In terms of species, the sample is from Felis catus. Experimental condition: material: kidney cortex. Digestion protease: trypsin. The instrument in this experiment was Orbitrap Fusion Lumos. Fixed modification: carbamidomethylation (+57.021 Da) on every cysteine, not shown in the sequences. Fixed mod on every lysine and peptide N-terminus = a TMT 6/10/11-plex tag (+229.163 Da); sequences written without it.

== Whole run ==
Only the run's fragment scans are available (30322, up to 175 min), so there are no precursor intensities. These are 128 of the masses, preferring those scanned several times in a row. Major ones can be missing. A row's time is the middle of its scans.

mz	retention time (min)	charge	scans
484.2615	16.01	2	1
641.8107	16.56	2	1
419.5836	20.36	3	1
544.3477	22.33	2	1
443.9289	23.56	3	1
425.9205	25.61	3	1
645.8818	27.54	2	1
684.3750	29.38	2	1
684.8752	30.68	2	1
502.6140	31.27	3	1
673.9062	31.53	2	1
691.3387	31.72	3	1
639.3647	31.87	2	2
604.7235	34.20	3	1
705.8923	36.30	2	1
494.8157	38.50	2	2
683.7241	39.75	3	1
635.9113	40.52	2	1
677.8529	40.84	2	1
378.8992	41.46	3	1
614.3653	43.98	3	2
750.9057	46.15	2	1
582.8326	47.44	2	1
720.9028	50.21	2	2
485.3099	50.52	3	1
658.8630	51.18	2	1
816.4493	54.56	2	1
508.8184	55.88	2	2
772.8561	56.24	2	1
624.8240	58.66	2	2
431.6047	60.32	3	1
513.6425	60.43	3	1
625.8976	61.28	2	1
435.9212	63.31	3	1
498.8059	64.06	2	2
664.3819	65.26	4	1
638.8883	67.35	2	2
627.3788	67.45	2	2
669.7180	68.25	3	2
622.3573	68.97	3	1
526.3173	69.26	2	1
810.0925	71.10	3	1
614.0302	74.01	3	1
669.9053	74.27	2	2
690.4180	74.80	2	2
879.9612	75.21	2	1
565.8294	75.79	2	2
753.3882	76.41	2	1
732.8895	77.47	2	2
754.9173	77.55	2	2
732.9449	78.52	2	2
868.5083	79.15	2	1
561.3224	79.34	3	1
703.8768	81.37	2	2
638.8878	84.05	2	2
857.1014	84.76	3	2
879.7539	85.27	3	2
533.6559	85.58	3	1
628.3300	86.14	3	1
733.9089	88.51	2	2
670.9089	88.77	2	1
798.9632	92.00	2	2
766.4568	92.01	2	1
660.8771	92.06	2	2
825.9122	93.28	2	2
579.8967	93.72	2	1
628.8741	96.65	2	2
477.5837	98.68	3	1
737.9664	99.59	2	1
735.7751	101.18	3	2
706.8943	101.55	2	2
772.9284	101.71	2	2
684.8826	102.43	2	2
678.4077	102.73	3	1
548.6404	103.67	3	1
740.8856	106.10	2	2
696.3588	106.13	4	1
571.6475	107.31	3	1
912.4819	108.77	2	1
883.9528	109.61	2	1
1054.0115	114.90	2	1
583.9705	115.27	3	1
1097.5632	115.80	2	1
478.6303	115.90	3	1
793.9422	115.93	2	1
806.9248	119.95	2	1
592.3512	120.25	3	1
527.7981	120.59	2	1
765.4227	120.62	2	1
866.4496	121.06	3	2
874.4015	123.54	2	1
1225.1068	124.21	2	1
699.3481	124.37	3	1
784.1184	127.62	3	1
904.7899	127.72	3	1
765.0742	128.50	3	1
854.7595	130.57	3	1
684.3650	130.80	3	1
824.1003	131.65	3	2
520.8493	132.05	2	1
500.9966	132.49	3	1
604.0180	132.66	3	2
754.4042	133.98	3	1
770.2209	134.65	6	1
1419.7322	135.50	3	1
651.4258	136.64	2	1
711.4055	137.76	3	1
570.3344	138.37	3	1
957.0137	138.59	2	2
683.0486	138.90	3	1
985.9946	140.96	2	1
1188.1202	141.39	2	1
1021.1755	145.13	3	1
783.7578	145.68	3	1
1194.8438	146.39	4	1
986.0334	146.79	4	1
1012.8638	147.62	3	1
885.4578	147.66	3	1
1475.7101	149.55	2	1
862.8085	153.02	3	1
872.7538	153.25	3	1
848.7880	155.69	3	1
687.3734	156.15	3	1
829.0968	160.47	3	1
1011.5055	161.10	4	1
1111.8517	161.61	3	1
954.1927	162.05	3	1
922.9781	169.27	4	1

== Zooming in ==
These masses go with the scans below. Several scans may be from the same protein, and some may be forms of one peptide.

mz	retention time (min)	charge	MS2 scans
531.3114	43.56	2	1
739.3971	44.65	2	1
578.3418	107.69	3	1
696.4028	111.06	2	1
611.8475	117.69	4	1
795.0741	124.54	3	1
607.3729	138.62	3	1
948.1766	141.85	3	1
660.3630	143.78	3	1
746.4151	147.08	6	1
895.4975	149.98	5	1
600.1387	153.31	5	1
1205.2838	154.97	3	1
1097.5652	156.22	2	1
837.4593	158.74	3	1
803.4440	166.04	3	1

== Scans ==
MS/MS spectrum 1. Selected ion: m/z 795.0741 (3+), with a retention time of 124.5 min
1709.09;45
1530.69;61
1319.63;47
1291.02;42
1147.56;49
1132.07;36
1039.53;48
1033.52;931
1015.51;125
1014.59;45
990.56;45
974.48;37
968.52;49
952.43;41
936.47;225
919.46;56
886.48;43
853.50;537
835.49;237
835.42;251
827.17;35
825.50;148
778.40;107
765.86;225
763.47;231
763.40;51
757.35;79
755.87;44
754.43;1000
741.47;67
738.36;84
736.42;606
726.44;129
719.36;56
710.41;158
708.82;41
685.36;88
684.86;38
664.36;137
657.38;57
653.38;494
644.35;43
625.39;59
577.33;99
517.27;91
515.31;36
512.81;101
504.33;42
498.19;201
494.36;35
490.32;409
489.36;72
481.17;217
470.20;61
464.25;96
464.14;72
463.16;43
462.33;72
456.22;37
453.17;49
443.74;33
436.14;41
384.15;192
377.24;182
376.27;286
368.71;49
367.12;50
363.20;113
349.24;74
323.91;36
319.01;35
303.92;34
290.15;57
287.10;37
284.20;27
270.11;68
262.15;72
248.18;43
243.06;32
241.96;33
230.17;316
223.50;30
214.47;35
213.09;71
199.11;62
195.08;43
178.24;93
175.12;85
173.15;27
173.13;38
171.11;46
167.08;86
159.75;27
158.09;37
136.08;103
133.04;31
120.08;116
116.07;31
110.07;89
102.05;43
Ion assignments: 175.12 = y1 +R; 262.15 = y2 +S; 363.20 = y3 +T; 464.25 = y4 +T; 577.33 = y5 +L; 664.36 = y6 +S; 778.40 = y7 +N; 835.42 = y8 +G; 936.47 = y9 +T; 1033.52 = y10 +P; 517.27 = y10++; 765.86 = y15++; 377.24 = b1 +F; 490.32 = b2 +L; 653.38 = b3 +Y; 754.43 = b4 +T; 853.50 = b5 +V; 158.09 = y1-NH3; 1015.51 = y10-H2O; 708.82 = y14-NH3++; 757.35 = y15-NH3++; 736.42 = b4-H2O; 835.49 = b5-H2O; 349.24 = a1; 462.33 = a2; 625.39 = a3; 726.44 = a4; 825.50 = a5; 171.11 = internal PT-CO; 199.11 = internal PT; 287.10 = internal NGN[+0.9840]; 384.15 = internal PNGN[+0.9840]; 498.19 = internal PNGN[+0.9840]N; 120.08 = F immonium; 136.08 = Y immonium; 230.17 = tag ion
Sequence: FLYTVPNGN[+0.9840]NPTGNSLTTSR (very low, 20%); else FLYTVPN[+0.9840]GNNPTGNSLTTSR (very low, 15%); else something else (moderate, 65%)
Source protein: Aminotransferase class I/classII large domain-containing protein (AADAT, A0ABI7WUM6), if the peptide is right

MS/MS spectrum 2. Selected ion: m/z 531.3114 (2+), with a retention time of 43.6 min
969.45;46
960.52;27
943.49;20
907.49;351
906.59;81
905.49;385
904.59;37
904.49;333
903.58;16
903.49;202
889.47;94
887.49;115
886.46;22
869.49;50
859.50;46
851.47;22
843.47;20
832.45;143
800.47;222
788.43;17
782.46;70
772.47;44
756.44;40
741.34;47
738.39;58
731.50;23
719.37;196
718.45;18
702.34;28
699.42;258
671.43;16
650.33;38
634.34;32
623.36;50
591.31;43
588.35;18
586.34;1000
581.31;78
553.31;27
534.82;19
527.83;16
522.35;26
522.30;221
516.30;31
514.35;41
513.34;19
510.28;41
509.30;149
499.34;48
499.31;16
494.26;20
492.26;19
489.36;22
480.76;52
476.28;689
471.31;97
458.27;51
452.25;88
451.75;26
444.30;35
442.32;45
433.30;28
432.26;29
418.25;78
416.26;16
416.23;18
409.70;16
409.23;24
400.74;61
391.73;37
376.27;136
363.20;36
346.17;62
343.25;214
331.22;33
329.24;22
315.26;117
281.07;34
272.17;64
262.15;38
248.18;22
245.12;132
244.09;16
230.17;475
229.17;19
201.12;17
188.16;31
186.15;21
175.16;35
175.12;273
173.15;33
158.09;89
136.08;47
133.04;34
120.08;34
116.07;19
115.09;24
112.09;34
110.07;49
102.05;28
Ion assignments: 175.12 = y1 +R; 262.15 = y2 +S; 363.20 = y3 +T; 476.28 = y4 +L; 591.31 = y5 +D; 719.37 = y6 +Q; 343.25 = b1 +L; 471.31 = b2 +Q; 586.34 = b3 +D; 699.42 = b4 +L; 800.47 = b5 +T; 158.09 = y1-NH3; 245.12 = y2-NH3; 346.17 = y3-NH3; 458.27 = y4-H2O; 702.34 = y6-NH3; 782.46 = b5-H2O; 869.49 = b6-H2O; 315.26 = a1; 671.43 = a4; 772.47 = a5; 522.30 = precursor-H2O++; 244.09 = internal QD; 112.09 = R-NH3 immonium; 230.17 = tag ion
Sequence: LQDLTSR (very high, 99%)
Source protein: Hypoxia up-regulated protein 1 (HYOU1, A0ABI7ZPE1)

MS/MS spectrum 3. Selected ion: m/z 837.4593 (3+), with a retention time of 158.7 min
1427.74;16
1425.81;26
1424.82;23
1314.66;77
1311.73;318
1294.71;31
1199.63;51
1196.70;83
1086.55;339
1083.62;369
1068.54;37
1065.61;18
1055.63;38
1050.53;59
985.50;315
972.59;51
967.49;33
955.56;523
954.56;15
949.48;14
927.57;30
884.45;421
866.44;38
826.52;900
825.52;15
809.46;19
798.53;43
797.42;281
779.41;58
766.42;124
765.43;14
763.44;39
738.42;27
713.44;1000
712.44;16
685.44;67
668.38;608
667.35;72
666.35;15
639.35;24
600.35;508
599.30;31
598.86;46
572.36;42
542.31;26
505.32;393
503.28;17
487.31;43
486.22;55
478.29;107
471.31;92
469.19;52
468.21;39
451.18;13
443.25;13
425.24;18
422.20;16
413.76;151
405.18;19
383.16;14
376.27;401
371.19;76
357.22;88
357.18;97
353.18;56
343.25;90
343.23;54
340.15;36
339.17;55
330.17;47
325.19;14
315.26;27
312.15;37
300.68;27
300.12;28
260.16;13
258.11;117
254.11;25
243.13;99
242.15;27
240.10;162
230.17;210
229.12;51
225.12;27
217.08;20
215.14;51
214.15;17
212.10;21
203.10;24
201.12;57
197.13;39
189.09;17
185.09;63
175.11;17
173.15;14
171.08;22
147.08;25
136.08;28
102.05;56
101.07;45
Ion assignments: 376.27 = y1 +K; 505.32 = y2 +E; 668.38 = y3 +Y; 797.42 = y4 +E; 884.45 = y5 +S; 985.50 = y6 +T; 1086.55 = y7 +T; 1199.63 = y8 +I; 1314.66 = y9 +D; 1427.74 = y10 +L; 343.25 = b1 +I; 471.31 = b2 +Q; 600.35 = b3 +E; 713.44 = b4 +I; 826.52 = b5 +I; 955.56 = b6 +E; 1083.62 = b7 +Q; 1196.70 = b8 +L; 1311.73 = b9 +D; 1424.82 = b10 +I; 487.31 = y2-H2O; 779.41 = y4-H2O; 866.44 = y5-H2O; 967.49 = y6-H2O; 1068.54 = y7-H2O; 1065.61 = b7-H2O; 1294.71 = b9-NH3; 315.26 = a1; 572.36 = a3; 685.44 = a4; 798.53 = a5; 927.57 = a6; 1055.63 = a7; 171.08 = internal TS-H2O; 175.11 = internal TT-CO; 185.09 = internal TT-H2O; 189.09 = internal TS; 197.13 = internal IT-H2O; 201.12 = internal LD-CO; 203.10 = internal TT; 214.15 = internal QL-CO; 215.14 = internal IT; 217.08 = internal SE; 225.12 = internal EI-H2O; 229.12 = internal LD; 240.10 = internal QE-H2O; 242.15 = internal QL; 243.13 = internal EI; 258.11 = internal QE; 312.15 = internal DIT-H2O; 330.17 = internal DIT; 353.18 = internal QEI-H2O; 357.18 = internal QLD; 371.19 = internal QEI; 443.25 = internal LDIT; 486.22 = internal EQLD; 101.07 = Q immonium; 102.05 = E immonium; 136.08 = Y immonium; 230.17 = tag ion; 1425.81 = b10 isotope
Sequence: IQEIIEQLDITTSEYEK (very high, 99%)
Source protein: 60 kDa heat shock protein, mitochondrial (A0ABI7YC12)

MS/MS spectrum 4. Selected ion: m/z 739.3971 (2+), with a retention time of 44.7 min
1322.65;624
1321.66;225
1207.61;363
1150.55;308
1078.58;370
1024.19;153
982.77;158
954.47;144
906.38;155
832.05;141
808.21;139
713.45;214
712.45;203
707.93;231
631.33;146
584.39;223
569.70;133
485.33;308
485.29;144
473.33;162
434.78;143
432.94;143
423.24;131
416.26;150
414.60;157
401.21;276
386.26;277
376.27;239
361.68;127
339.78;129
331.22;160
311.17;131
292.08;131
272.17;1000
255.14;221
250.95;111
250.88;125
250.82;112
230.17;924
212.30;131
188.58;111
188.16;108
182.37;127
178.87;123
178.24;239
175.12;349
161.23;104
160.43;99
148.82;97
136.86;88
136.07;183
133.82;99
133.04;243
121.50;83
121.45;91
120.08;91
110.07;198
Ion assignments: 175.12 = y1 +R; 272.17 = y2 +P; 401.21 = y3 +E; 386.26 = b2 +VG; 485.33 = b3 +V; 584.39 = b4 +V; 712.45 = b5 +Q; 255.14 = y2-NH3; 136.07 = Y immonium; 230.17 = tag ion
Sequence: VGVVQYSDEPR (very high, 99%)
Source protein: Collagen type VI alpha 3 chain (COL6A3, A0ABI7X184)

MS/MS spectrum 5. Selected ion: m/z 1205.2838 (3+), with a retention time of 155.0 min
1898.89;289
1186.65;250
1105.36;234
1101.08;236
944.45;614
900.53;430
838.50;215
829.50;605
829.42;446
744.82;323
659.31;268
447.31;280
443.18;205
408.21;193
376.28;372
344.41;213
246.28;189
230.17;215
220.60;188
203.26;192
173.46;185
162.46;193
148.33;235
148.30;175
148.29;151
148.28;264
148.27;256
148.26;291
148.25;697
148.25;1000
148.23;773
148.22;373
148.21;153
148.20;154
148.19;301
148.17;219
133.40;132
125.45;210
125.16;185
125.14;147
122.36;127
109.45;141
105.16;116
Ion assignments: 376.28 = y1 +K; 447.31 = y2 +A; 829.50 = y6; 900.53 = y7 +A; 1186.65 = y10 +GTQ; 659.31 = b5; 829.42 = b7 +GI; 944.45 = b8 +D; 230.17 = tag ion
Sequence: EAGGDGIDWGDDAALQITVLEAGTQAPEGVAK via the M+1 peak (high, 85%); else EAGGDGIDWGDDAALQ[+0.9840]ITVLEAGTQAPEGVAK (very low, 5%)
Source protein: CDK5 regulatory subunit associated protein 3 (CDK5RAP3, A0ABI8AJ81)

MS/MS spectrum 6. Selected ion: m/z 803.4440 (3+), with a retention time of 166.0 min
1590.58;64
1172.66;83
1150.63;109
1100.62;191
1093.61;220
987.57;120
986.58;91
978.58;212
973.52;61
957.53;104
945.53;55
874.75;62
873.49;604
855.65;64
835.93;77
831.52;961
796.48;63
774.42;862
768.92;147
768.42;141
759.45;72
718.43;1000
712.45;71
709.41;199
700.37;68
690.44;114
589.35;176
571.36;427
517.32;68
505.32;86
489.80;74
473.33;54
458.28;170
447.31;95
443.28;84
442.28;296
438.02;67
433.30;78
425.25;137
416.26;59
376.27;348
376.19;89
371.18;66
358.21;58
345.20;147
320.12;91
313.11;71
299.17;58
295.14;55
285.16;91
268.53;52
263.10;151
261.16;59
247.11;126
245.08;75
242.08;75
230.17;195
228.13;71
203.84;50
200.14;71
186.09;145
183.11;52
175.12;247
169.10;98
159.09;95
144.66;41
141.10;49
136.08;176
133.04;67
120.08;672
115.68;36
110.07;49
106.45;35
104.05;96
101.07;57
Ion assignments: 175.12 = y1 +R; 442.28 = y4 +PAV; 589.35 = y5 +F; 774.42 = y7 +GQ; 873.49 = y8 +V; 986.58 = y9 +L; 1100.62 = y10 +N; 345.20 = b1 +D; 458.28 = b2 +I; 571.36 = b3 +L; 718.43 = b4 +F; 831.52 = b5 +L; 978.58 = b6 +F; 1093.61 = b7 +D; 1150.63 = b8 +G; 425.25 = y4-NH3; 690.44 = a4; 141.10 = internal PA-CO; 169.10 = internal PA; 186.09 = internal AN; 200.14 = internal NL-CO; 228.13 = internal NL; 261.16 = internal LF; 263.10 = internal FD; 285.16 = internal VGQ; 299.17 = internal ANL; 320.12 = internal FDG; 376.19 = internal LFD; 101.07 = Q immonium; 120.08 = F immonium; 230.17 = tag ion; 443.28 = y4 isotope
Sequence: DILFLFDGSANLVGQFPAVR (very high, 99%)
Source protein: Collagen type VI alpha 3 chain (COL6A3, A0ABI7X184)

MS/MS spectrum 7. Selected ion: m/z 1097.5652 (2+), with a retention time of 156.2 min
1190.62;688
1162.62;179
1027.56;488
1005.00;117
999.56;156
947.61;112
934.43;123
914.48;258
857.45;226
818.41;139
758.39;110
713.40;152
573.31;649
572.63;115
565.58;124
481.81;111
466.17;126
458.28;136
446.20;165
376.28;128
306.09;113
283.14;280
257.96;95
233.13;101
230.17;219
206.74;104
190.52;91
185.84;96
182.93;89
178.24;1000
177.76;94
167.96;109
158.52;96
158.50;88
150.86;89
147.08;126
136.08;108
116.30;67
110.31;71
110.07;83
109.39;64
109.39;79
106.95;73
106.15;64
Ion assignments: 147.08 = y1 +Q; 458.28 = b2 +LD; 573.31 = b3 +N[+0.9840]; 758.39 = b5 +GQ; 857.45 = b6 +V; 914.48 = b7 +G; 1027.56 = b8 +L; 1190.62 = b9 +Y; 818.41 = y7-H2O; 999.56 = a8; 1162.62 = a9; 283.14 = internal PAN; 446.20 = internal YPAN; 136.08 = Y immonium; 230.17 = tag ion
Sequence: LDN[+0.9840]GQVGLYPANYVEAIQ (high, 90%)
Source protein: Protein kinase C and casein kinase substrate in neurons 2 (PACSIN2, A0ABI7Y6R8)

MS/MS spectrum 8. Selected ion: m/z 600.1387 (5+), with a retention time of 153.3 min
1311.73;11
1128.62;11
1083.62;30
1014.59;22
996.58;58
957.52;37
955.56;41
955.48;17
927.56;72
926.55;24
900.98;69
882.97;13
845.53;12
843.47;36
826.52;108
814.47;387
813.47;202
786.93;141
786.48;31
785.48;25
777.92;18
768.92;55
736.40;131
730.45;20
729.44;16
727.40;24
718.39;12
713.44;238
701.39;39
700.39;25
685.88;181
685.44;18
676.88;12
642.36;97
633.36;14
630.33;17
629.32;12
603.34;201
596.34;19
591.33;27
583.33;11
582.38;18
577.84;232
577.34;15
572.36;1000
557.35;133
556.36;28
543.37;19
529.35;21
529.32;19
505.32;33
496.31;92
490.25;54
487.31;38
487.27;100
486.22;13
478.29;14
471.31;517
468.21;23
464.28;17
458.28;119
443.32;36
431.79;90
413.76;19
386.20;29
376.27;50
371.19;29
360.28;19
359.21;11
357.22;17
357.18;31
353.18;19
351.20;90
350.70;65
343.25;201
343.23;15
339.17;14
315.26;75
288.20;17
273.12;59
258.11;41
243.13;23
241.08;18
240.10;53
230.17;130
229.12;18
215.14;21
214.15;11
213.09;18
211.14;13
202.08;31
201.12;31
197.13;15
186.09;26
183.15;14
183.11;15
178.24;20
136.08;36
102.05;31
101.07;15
Relative to scan 3, this peptide measures about 486.30 Da heavier. The peaks in common include that scan's b2, b4, b5, b6, b7, b9, y1 and y2.
Ion assignments: 376.27 = y1 +K; 505.32 = y2 +E; 431.79 = y3++ +K; 496.31 = y4++ +E; 577.84 = y5++ +Y; 642.36 = y6++ +E; 685.88 = y7++ +S; 736.40 = y8++ +T; 786.93 = y9++ +T; 843.47 = y10++ +I; 900.98 = y11++ +D; 957.52 = y12++ +L; 343.25 = b1 +I; 471.31 = b2 +Q; 713.44 = b4 +EI; 826.52 = b5 +I; 955.56 = b6 +E; 1083.62 = b7 +Q; 1311.73 = b9 +LD; 487.31 = y2-H2O; 633.36 = y6-H2O++; 676.88 = y7-H2O++; 727.40 = y8-H2O++; 777.92 = y9-H2O++; 583.33 = b3-NH3; 315.26 = a1; 443.32 = a2; 572.36 = a3; 685.44 = a4; 927.56 = a6; 197.13 = internal IT-H2O; 201.12 = internal LD-CO; 215.14 = internal IT; 229.12 = internal LD; 240.10 = internal QE-H2O; 243.13 = internal EI; 258.11 = internal QE; 353.18 = internal QEI-H2O; 357.18 = internal QLD; 371.19 = internal QEI; 486.22 = internal EQLD; 101.07 = Q immonium; 102.05 = E immonium; 136.08 = Y immonium; 230.17 = tag ion
Sequence: IQEIIEQLDITTSEYEKEK (very high, 99%)
Source protein: 60 kDa heat shock protein, mitochondrial (A0ABI7YC12)

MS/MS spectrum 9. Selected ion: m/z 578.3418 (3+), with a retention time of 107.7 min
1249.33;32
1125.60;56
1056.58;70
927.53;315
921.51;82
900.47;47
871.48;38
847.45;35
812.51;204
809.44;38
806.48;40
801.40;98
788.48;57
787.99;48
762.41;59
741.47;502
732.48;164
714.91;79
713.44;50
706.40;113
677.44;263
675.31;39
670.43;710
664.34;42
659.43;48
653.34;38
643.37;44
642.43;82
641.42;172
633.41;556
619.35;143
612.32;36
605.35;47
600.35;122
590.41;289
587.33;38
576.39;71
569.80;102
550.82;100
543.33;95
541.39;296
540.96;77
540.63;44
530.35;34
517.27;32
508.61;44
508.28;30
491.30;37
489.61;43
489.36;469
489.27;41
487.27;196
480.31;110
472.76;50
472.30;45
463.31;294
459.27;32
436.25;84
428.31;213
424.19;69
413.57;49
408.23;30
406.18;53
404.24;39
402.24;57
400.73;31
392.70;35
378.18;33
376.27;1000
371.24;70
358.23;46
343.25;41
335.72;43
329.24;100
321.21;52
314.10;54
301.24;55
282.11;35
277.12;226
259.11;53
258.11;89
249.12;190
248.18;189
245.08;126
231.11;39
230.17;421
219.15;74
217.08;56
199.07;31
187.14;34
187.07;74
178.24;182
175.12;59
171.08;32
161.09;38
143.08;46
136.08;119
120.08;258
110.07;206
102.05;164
Ion assignments: 376.27 = y1 +K; 489.36 = y2 +L; 590.41 = y3 +T; 677.44 = y4 +S; 806.48 = y5 +E; 921.51 = y6 +D; 329.24 = b1 +V; 428.31 = b2 +V; 541.39 = b3 +L; 670.43 = b4 +E; 741.47 = b5 +A; 812.51 = b6 +A; 927.53 = b7 +D; 1056.58 = b8 +E; 659.43 = y4-H2O; 1125.60 = b9-H2O; 301.24 = a1; 642.43 = a4; 143.08 = internal AA; 187.07 = internal AD; 199.07 = internal ES-H2O; 217.08 = internal ES; 245.08 = internal DE; 258.11 = internal AAD; 102.05 = E immonium; 230.17 = tag ion
Sequence: VVLEAADESTLK (very high, 99%)
Source protein: peptidyl-tRNA hydrolase (PTRHD1, A0ABI7WXJ5)

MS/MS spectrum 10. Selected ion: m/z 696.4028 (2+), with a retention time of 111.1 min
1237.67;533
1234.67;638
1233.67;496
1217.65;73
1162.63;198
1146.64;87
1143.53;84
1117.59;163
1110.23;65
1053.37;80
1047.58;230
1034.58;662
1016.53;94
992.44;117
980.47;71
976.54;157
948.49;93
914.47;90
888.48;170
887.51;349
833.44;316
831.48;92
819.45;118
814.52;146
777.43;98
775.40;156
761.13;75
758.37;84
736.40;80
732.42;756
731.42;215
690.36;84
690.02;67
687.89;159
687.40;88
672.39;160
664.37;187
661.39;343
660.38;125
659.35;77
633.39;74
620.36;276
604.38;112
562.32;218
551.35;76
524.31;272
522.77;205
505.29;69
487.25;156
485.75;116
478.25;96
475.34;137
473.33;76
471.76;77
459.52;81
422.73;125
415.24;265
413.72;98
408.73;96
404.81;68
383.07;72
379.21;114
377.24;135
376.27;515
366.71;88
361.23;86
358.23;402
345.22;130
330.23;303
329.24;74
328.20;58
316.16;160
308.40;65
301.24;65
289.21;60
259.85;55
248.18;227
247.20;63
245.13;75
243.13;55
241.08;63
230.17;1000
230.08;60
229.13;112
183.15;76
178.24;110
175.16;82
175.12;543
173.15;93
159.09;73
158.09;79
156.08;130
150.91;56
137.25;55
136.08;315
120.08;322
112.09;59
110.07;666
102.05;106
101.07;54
Ion assignments: 175.12 = y1 +R; 345.22 = y3 +VA; 660.38 = y6 +PFA; 731.42 = y7 +A; 887.51 = y9 +GV; 1034.58 = y10 +F; 358.23 = b1 +Q; 505.29 = b2 +F; 562.32 = b3 +G; 661.39 = b4 +V; 732.42 = b5 +A; 976.54 = b7 +PF; 1047.58 = b8 +A; 1146.64 = b9 +V; 158.09 = y1-NH3; 229.13 = y2-NH3; 328.20 = y3-NH3; 330.23 = a1; 633.39 = a4; 687.40 = precursor-H2O++; 687.89 = precursor-NH3++; 316.16 = internal APF; 101.07 = Q immonium; 112.09 = R-NH3 immonium; 120.08 = F immonium; 230.17 = tag ion
Sequence: QFGVAPFAVAR (very high, 99%)
Source protein: Collagen type VI alpha 3 chain (COL6A3, A0ABI7X184)

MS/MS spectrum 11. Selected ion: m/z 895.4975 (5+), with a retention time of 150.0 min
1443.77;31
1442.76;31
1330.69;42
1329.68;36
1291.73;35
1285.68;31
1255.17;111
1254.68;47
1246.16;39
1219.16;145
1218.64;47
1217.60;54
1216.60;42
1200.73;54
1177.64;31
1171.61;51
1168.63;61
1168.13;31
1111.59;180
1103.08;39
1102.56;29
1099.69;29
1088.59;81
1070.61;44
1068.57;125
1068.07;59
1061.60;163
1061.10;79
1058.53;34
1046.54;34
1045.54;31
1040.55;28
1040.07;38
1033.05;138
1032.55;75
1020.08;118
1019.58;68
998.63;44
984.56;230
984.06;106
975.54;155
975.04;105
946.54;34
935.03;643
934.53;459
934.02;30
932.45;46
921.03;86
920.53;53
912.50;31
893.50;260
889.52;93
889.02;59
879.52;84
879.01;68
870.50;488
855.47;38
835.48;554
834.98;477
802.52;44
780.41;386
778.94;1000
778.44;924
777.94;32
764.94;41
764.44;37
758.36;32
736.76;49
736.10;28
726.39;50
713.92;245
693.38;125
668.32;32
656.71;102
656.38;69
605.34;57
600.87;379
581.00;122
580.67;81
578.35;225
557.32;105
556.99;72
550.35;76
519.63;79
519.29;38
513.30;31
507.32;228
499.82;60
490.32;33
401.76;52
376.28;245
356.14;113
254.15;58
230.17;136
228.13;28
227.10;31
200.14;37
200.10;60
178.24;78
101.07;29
Ion assignments: 376.28 = y1 +K; 507.32 = y2 +M; 578.35 = y3 +A; 693.38 = y4 +D; 780.41 = y5 +S; 893.50 = y6 +I; 1177.64 = y9 +GNI; 889.02 = y12++ +KEI; 946.54 = y13++ +D; 975.04 = y14++ +G; 1032.55 = y15++ +N[+0.9840]; 1068.07 = y16++ +A; 1111.59 = y17++ +S; 1168.13 = y18++ +I; 802.52 = b3 +QSK; 401.76 = b3++; 998.63 = b5 +PV; 499.82 = b5++; 1099.69 = b6 +T; 550.35 = b6++; 1200.73 = b7 +T; 600.87 = b7++; 713.92 = b9++ +PE; 778.44 = b10++ +E; 834.98 = b11++ +I; 870.50 = b12++ +A; 934.53 = b13++ +Q; 984.06 = b14++ +V; 1019.58 = b15++ +A; 1103.08 = y17-NH3++; 975.54 = b14-NH3++; 1061.10 = b16-H2O++; 1061.60 = b16-NH3++; 1254.68 = b20-NH3++; 200.10 = internal AQ; 200.14 = internal QV-CO; 227.10 = internal PE; 228.13 = internal QV; 356.14 = internal PEE; 668.32 = internal PEEIAQ; 101.07 = Q immonium; 230.17 = tag ion; 778.94 = b10++ isotope; 835.48 = b11++ isotope; 889.52 = y12++ isotope; 935.03 = b13++ isotope; 984.56 = b14++ isotope; 1020.08 = b15++ isotope; 1033.05 = y15++ isotope; 1068.57 = y16++ isotope; 1168.63 = y18++ isotope; 1255.17 = b20-NH3++ isotope
Sequence: QSKPVTTPEEIAQVATISAN[+0.9840]GDKEIGNIISDAMK (high, 95%)
Source protein: 60 kDa heat shock protein, mitochondrial (A0ABI7YC12)

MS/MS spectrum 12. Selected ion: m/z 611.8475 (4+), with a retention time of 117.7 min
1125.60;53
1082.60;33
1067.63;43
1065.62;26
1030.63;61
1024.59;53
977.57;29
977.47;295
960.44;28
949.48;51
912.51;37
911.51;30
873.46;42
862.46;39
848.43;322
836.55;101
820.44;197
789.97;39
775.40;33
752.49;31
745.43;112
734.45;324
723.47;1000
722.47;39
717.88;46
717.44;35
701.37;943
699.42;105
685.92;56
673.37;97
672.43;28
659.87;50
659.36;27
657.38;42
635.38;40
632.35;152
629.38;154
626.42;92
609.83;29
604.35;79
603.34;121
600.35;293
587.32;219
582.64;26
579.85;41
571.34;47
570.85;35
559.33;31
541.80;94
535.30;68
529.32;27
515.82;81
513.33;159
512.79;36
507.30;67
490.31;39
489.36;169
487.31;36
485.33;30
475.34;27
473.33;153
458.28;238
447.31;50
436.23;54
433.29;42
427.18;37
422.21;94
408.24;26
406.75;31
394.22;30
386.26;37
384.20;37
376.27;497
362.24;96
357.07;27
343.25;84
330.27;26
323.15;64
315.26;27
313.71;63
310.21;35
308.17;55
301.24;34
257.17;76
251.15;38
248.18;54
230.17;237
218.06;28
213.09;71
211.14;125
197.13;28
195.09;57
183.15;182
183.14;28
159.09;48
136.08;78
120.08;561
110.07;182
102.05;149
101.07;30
Ion assignments: 376.27 = y1 +K; 513.33 = y2 +H; 257.17 = y2++; 626.42 = y3 +L; 313.71 = y3++; 723.47 = y4 +P; 362.24 = y4++; 836.55 = y5 +I; 487.31 = y6++ +H; 1030.63 = y7 +G; 515.82 = y7++; 579.85 = y8++ +Q; 629.38 = y9++ +V; 685.92 = y10++ +I; 734.45 = y11++ +P; 343.25 = b1 +L; 458.28 = b2 +D; 587.32 = b3 +E; 701.37 = b4 +N; 848.43 = b5 +F; 977.47 = b6 +E; 507.30 = y7-NH3++; 571.34 = y8-NH3++; 789.97 = y12-H2O++; 960.44 = b6-NH3; 315.26 = a1; 559.33 = a3; 673.37 = a4; 820.44 = a5; 949.48 = a6; 183.15 = internal PI-CO; 195.09 = internal GH; 211.14 = internal PI; 251.15 = internal HI; 308.17 = internal GHI; 310.21 = internal PIV; 323.15 = internal QGH; 422.21 = internal VQGH; 436.23 = internal QGHI; 632.35 = internal PIVQGH; 101.07 = Q immonium; 102.05 = E immonium; 110.07 = H immonium; 120.08 = F immonium; 230.17 = tag ion
Sequence: LDENFEPIVQGHIPLHK (very high, 99%)
Source protein: Peroxidasin (PXDN, A0ABI7VQP0)

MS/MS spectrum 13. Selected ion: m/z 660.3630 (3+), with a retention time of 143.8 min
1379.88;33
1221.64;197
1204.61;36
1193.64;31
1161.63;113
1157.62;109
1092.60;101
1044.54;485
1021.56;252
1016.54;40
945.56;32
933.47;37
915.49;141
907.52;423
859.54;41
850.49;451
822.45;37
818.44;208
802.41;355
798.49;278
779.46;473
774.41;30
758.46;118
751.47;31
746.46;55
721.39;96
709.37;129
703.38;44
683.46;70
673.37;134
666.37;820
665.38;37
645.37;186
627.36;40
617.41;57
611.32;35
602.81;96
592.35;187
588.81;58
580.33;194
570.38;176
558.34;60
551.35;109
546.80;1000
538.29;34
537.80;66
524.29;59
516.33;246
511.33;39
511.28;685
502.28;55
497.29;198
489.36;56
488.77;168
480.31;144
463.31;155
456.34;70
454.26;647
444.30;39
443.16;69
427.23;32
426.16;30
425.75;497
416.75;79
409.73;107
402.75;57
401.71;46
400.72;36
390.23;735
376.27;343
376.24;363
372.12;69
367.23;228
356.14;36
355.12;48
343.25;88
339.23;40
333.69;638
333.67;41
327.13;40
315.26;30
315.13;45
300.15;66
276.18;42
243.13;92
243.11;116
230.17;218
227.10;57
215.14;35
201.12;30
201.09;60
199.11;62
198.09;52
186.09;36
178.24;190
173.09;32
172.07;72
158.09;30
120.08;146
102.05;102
Ion assignments: 376.27 = y1 +K; 463.31 = y2 +S; 592.35 = y3 +E; 721.39 = y4 +E; 818.44 = y5 +P; 409.73 = y5++; 933.47 = y6 +D; 343.25 = b1 +L; 456.34 = b2 +I; 570.38 = b3 +N; 683.46 = b4 +I; 798.49 = b5 +D; 945.56 = b6 +F; 1161.63 = b8 +TD; 703.38 = y4-H2O; 400.72 = y5-H2O++; 315.26 = a1; 102.05 = E immonium; 120.08 = F immonium; 230.17 = tag ion
Sequence: LINIDFTDPEESK (very high, 99%)
Source protein: Prolyl endopeptidase (PREP, A0ABI7VX42)

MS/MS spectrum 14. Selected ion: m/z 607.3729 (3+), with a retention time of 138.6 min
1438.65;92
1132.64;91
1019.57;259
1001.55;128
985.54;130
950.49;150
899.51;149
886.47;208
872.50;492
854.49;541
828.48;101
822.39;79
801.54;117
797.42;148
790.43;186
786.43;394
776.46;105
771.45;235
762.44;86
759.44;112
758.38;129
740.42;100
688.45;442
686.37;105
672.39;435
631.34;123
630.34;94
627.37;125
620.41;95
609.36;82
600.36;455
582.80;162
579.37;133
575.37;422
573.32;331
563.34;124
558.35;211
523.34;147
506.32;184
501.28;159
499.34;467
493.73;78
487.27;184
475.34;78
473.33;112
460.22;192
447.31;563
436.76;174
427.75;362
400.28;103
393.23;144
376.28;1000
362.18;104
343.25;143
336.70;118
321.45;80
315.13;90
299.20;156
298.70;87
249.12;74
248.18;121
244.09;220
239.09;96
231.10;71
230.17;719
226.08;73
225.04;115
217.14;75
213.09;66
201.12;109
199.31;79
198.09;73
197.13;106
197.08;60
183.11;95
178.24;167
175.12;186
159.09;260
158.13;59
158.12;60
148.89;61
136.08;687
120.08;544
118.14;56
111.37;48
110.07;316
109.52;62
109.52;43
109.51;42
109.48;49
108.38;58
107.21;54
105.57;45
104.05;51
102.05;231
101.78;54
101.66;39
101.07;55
Ion assignments: 376.28 = y1 +K; 447.31 = y2 +A; 575.37 = y3 +Q; 688.45 = y4 +L; 801.54 = y5 +I; 573.32 = b3 +QSQ; 672.39 = b4 +V; 771.45 = b5 +V; 872.50 = b6 +T; 1019.57 = b7 +F; 558.35 = y3-NH3; 854.49 = b6-H2O; 1001.55 = b7-H2O; 101.07 = Q immonium; 120.08 = F immonium; 230.17 = tag ion
Sequence: QSQVVTFILQAK (very high, 99%)
Source protein: Collagen type VI alpha 3 chain (COL6A3, A0ABI7X184)

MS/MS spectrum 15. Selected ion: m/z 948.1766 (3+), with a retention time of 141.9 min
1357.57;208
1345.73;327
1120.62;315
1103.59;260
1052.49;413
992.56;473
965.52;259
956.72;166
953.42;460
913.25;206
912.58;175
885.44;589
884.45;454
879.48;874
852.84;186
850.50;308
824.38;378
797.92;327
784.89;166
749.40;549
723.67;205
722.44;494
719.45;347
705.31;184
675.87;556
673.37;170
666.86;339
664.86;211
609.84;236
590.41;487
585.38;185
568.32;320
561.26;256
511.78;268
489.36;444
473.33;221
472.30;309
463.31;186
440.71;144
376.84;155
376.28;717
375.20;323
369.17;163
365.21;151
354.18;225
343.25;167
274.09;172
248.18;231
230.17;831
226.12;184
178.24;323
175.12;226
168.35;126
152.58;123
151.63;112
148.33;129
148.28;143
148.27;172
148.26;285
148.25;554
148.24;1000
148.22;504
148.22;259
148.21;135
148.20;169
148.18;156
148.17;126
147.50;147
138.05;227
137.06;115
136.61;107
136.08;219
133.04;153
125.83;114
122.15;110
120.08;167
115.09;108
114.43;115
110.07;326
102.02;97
Ion assignments: 376.28 = y1 +K; 489.36 = y2 +L; 590.41 = y3 +T; 719.45 = y4 +E; 879.48 = y5 +C; 992.56 = y6 +L; 1120.62 = y7 +Q; 1345.73 = y9 +PQ; 673.37 = y9++; 343.25 = b1 +L; 472.30 = b2 +E; 585.38 = b3 +L; 722.44 = b4 +H; 850.50 = b5 +Q; 965.52 = b6 +N[+0.9840]; 511.78 = b7++ +G; 568.32 = b8++ +L; 675.87 = b10++ +TN; 749.40 = b11++ +F; 797.92 = b12++ +P; 1103.59 = y7-NH3; 664.86 = y9-NH3++; 609.84 = b9-H2O++; 666.86 = b10-H2O++; 226.12 = internal PQ; 354.18 = internal PQQ; 110.07 = H immonium; 120.08 = F immonium; 133.04 = C(cam) immonium; 230.17 = tag ion
Sequence: LELHQN[+0.9840]GLTNFPQQLCETLK (very high, 98%)
Source protein: non-specific serine/threonine protein kinase (LRRK2, A0ABI7Z8W9)

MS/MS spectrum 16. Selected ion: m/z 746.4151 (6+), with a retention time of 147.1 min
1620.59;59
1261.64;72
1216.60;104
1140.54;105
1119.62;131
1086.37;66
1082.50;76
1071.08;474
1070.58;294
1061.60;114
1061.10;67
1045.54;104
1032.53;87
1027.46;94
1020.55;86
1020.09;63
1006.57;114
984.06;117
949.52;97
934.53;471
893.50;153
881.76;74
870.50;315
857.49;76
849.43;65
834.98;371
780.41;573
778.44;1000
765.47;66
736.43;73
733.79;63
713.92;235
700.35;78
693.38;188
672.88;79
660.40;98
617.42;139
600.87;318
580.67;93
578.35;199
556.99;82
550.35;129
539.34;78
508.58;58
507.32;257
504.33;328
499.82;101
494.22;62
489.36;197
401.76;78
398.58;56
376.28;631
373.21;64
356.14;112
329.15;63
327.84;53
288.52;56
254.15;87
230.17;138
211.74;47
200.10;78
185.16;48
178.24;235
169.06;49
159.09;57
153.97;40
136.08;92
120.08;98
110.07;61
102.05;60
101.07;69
Same neutral mass as scan 11, in a different charge state, but 3 min earlier. Recurring here: that scan's b13++, b14++, y1, y2, y3, y4, y5 and y6.
Ion assignments: 376.28 = y1 +K; 507.32 = y2 +M; 578.35 = y3 +A; 693.38 = y4 +D; 780.41 = y5 +S; 893.50 = y6 +I; 401.76 = b3++ +QSK; 499.82 = b5++ +PV; 550.35 = b6++ +T; 600.87 = b7++ +T; 713.92 = b9++ +PE; 778.44 = b10++ +E; 834.98 = b11++ +I; 870.50 = b12++ +A; 934.53 = b13++ +Q; 984.06 = b14++ +V; 1061.10 = b16-H2O++; 200.10 = internal AQ; 356.14 = internal PEE; 373.21 = internal ATIS; 101.07 = Q immonium; 102.05 = E immonium; 230.17 = tag ion; 1061.60 = b16-H2O++ isotope
Sequence: QSKPVTTPEEIAQVATISAN[+0.9840]GDKEIGNIISDAMK (moderate, 80%); else QSKPVTTPEEIAQVATISANGDKEIGN[+0.9840]IISDAMK (very low, 15%)
Source protein: 60 kDa heat shock protein, mitochondrial (A0ABI7YC12)

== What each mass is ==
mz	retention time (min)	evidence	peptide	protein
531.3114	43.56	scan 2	LQDLTSR	HYOU1
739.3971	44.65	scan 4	VGVVQYSDEPR	COL6A3
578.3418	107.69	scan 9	VVLEAADESTLK	PTRHD1
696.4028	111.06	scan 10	QFGVAPFAVAR	COL6A3
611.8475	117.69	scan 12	LDENFEPIVQGHIPLHK	PXDN
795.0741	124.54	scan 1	FLYTVPNGN[+0.9840]NPTGNSLTTSR (only a guess)	AADAT, if the peptide is right
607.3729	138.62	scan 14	QSQVVTFILQAK	COL6A3
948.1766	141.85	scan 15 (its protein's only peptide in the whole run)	LELHQN[+0.9840]GLTNFPQQLCETLK	LRRK2 (rests on one peptide)
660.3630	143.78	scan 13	LINIDFTDPEESK	PREP
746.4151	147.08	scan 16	QSKPVTTPEEIAQVATISAN[+0.9840]GDKEIGNIISDAMK (site uncertain)	60 kDa heat shock protein, mitochondrial (A0ABI7YC12)
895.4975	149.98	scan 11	QSKPVTTPEEIAQVATISAN[+0.9840]GDKEIGNIISDAMK	60 kDa heat shock protein, mitochondrial (A0ABI7YC12)
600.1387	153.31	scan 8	IQEIIEQLDITTSEYEKEK	60 kDa heat shock protein, mitochondrial (A0ABI7YC12)
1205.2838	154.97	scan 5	EAGGDGIDWGDDAALQITVLEAGTQAPEGVAK via the M+1 peak	CDK5RAP3
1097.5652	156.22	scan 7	LDN[+0.9840]GQVGLYPANYVEAIQ	PACSIN2
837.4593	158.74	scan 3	IQEIIEQLDITTSEYEK	60 kDa heat shock protein, mitochondrial (A0ABI7YC12)
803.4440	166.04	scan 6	DILFLFDGSANLVGQFPAVR	COL6A3

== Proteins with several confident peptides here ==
- Scans 3, 8, 11 and 16: 3 peptides of 60 kDa heat shock protein, mitochondrial (A0ABI7YC12). These scans cover residues 158-191 and 361-379 of its 563 residues.
- Scans 4, 6, 10 and 14: 4 peptides of Collagen type VI alpha 3 chain (COL6A3, A0ABI7X184). These scans cover residues 75-85, 631-650, 759-770 and 1155-1165 of its 2972 residues.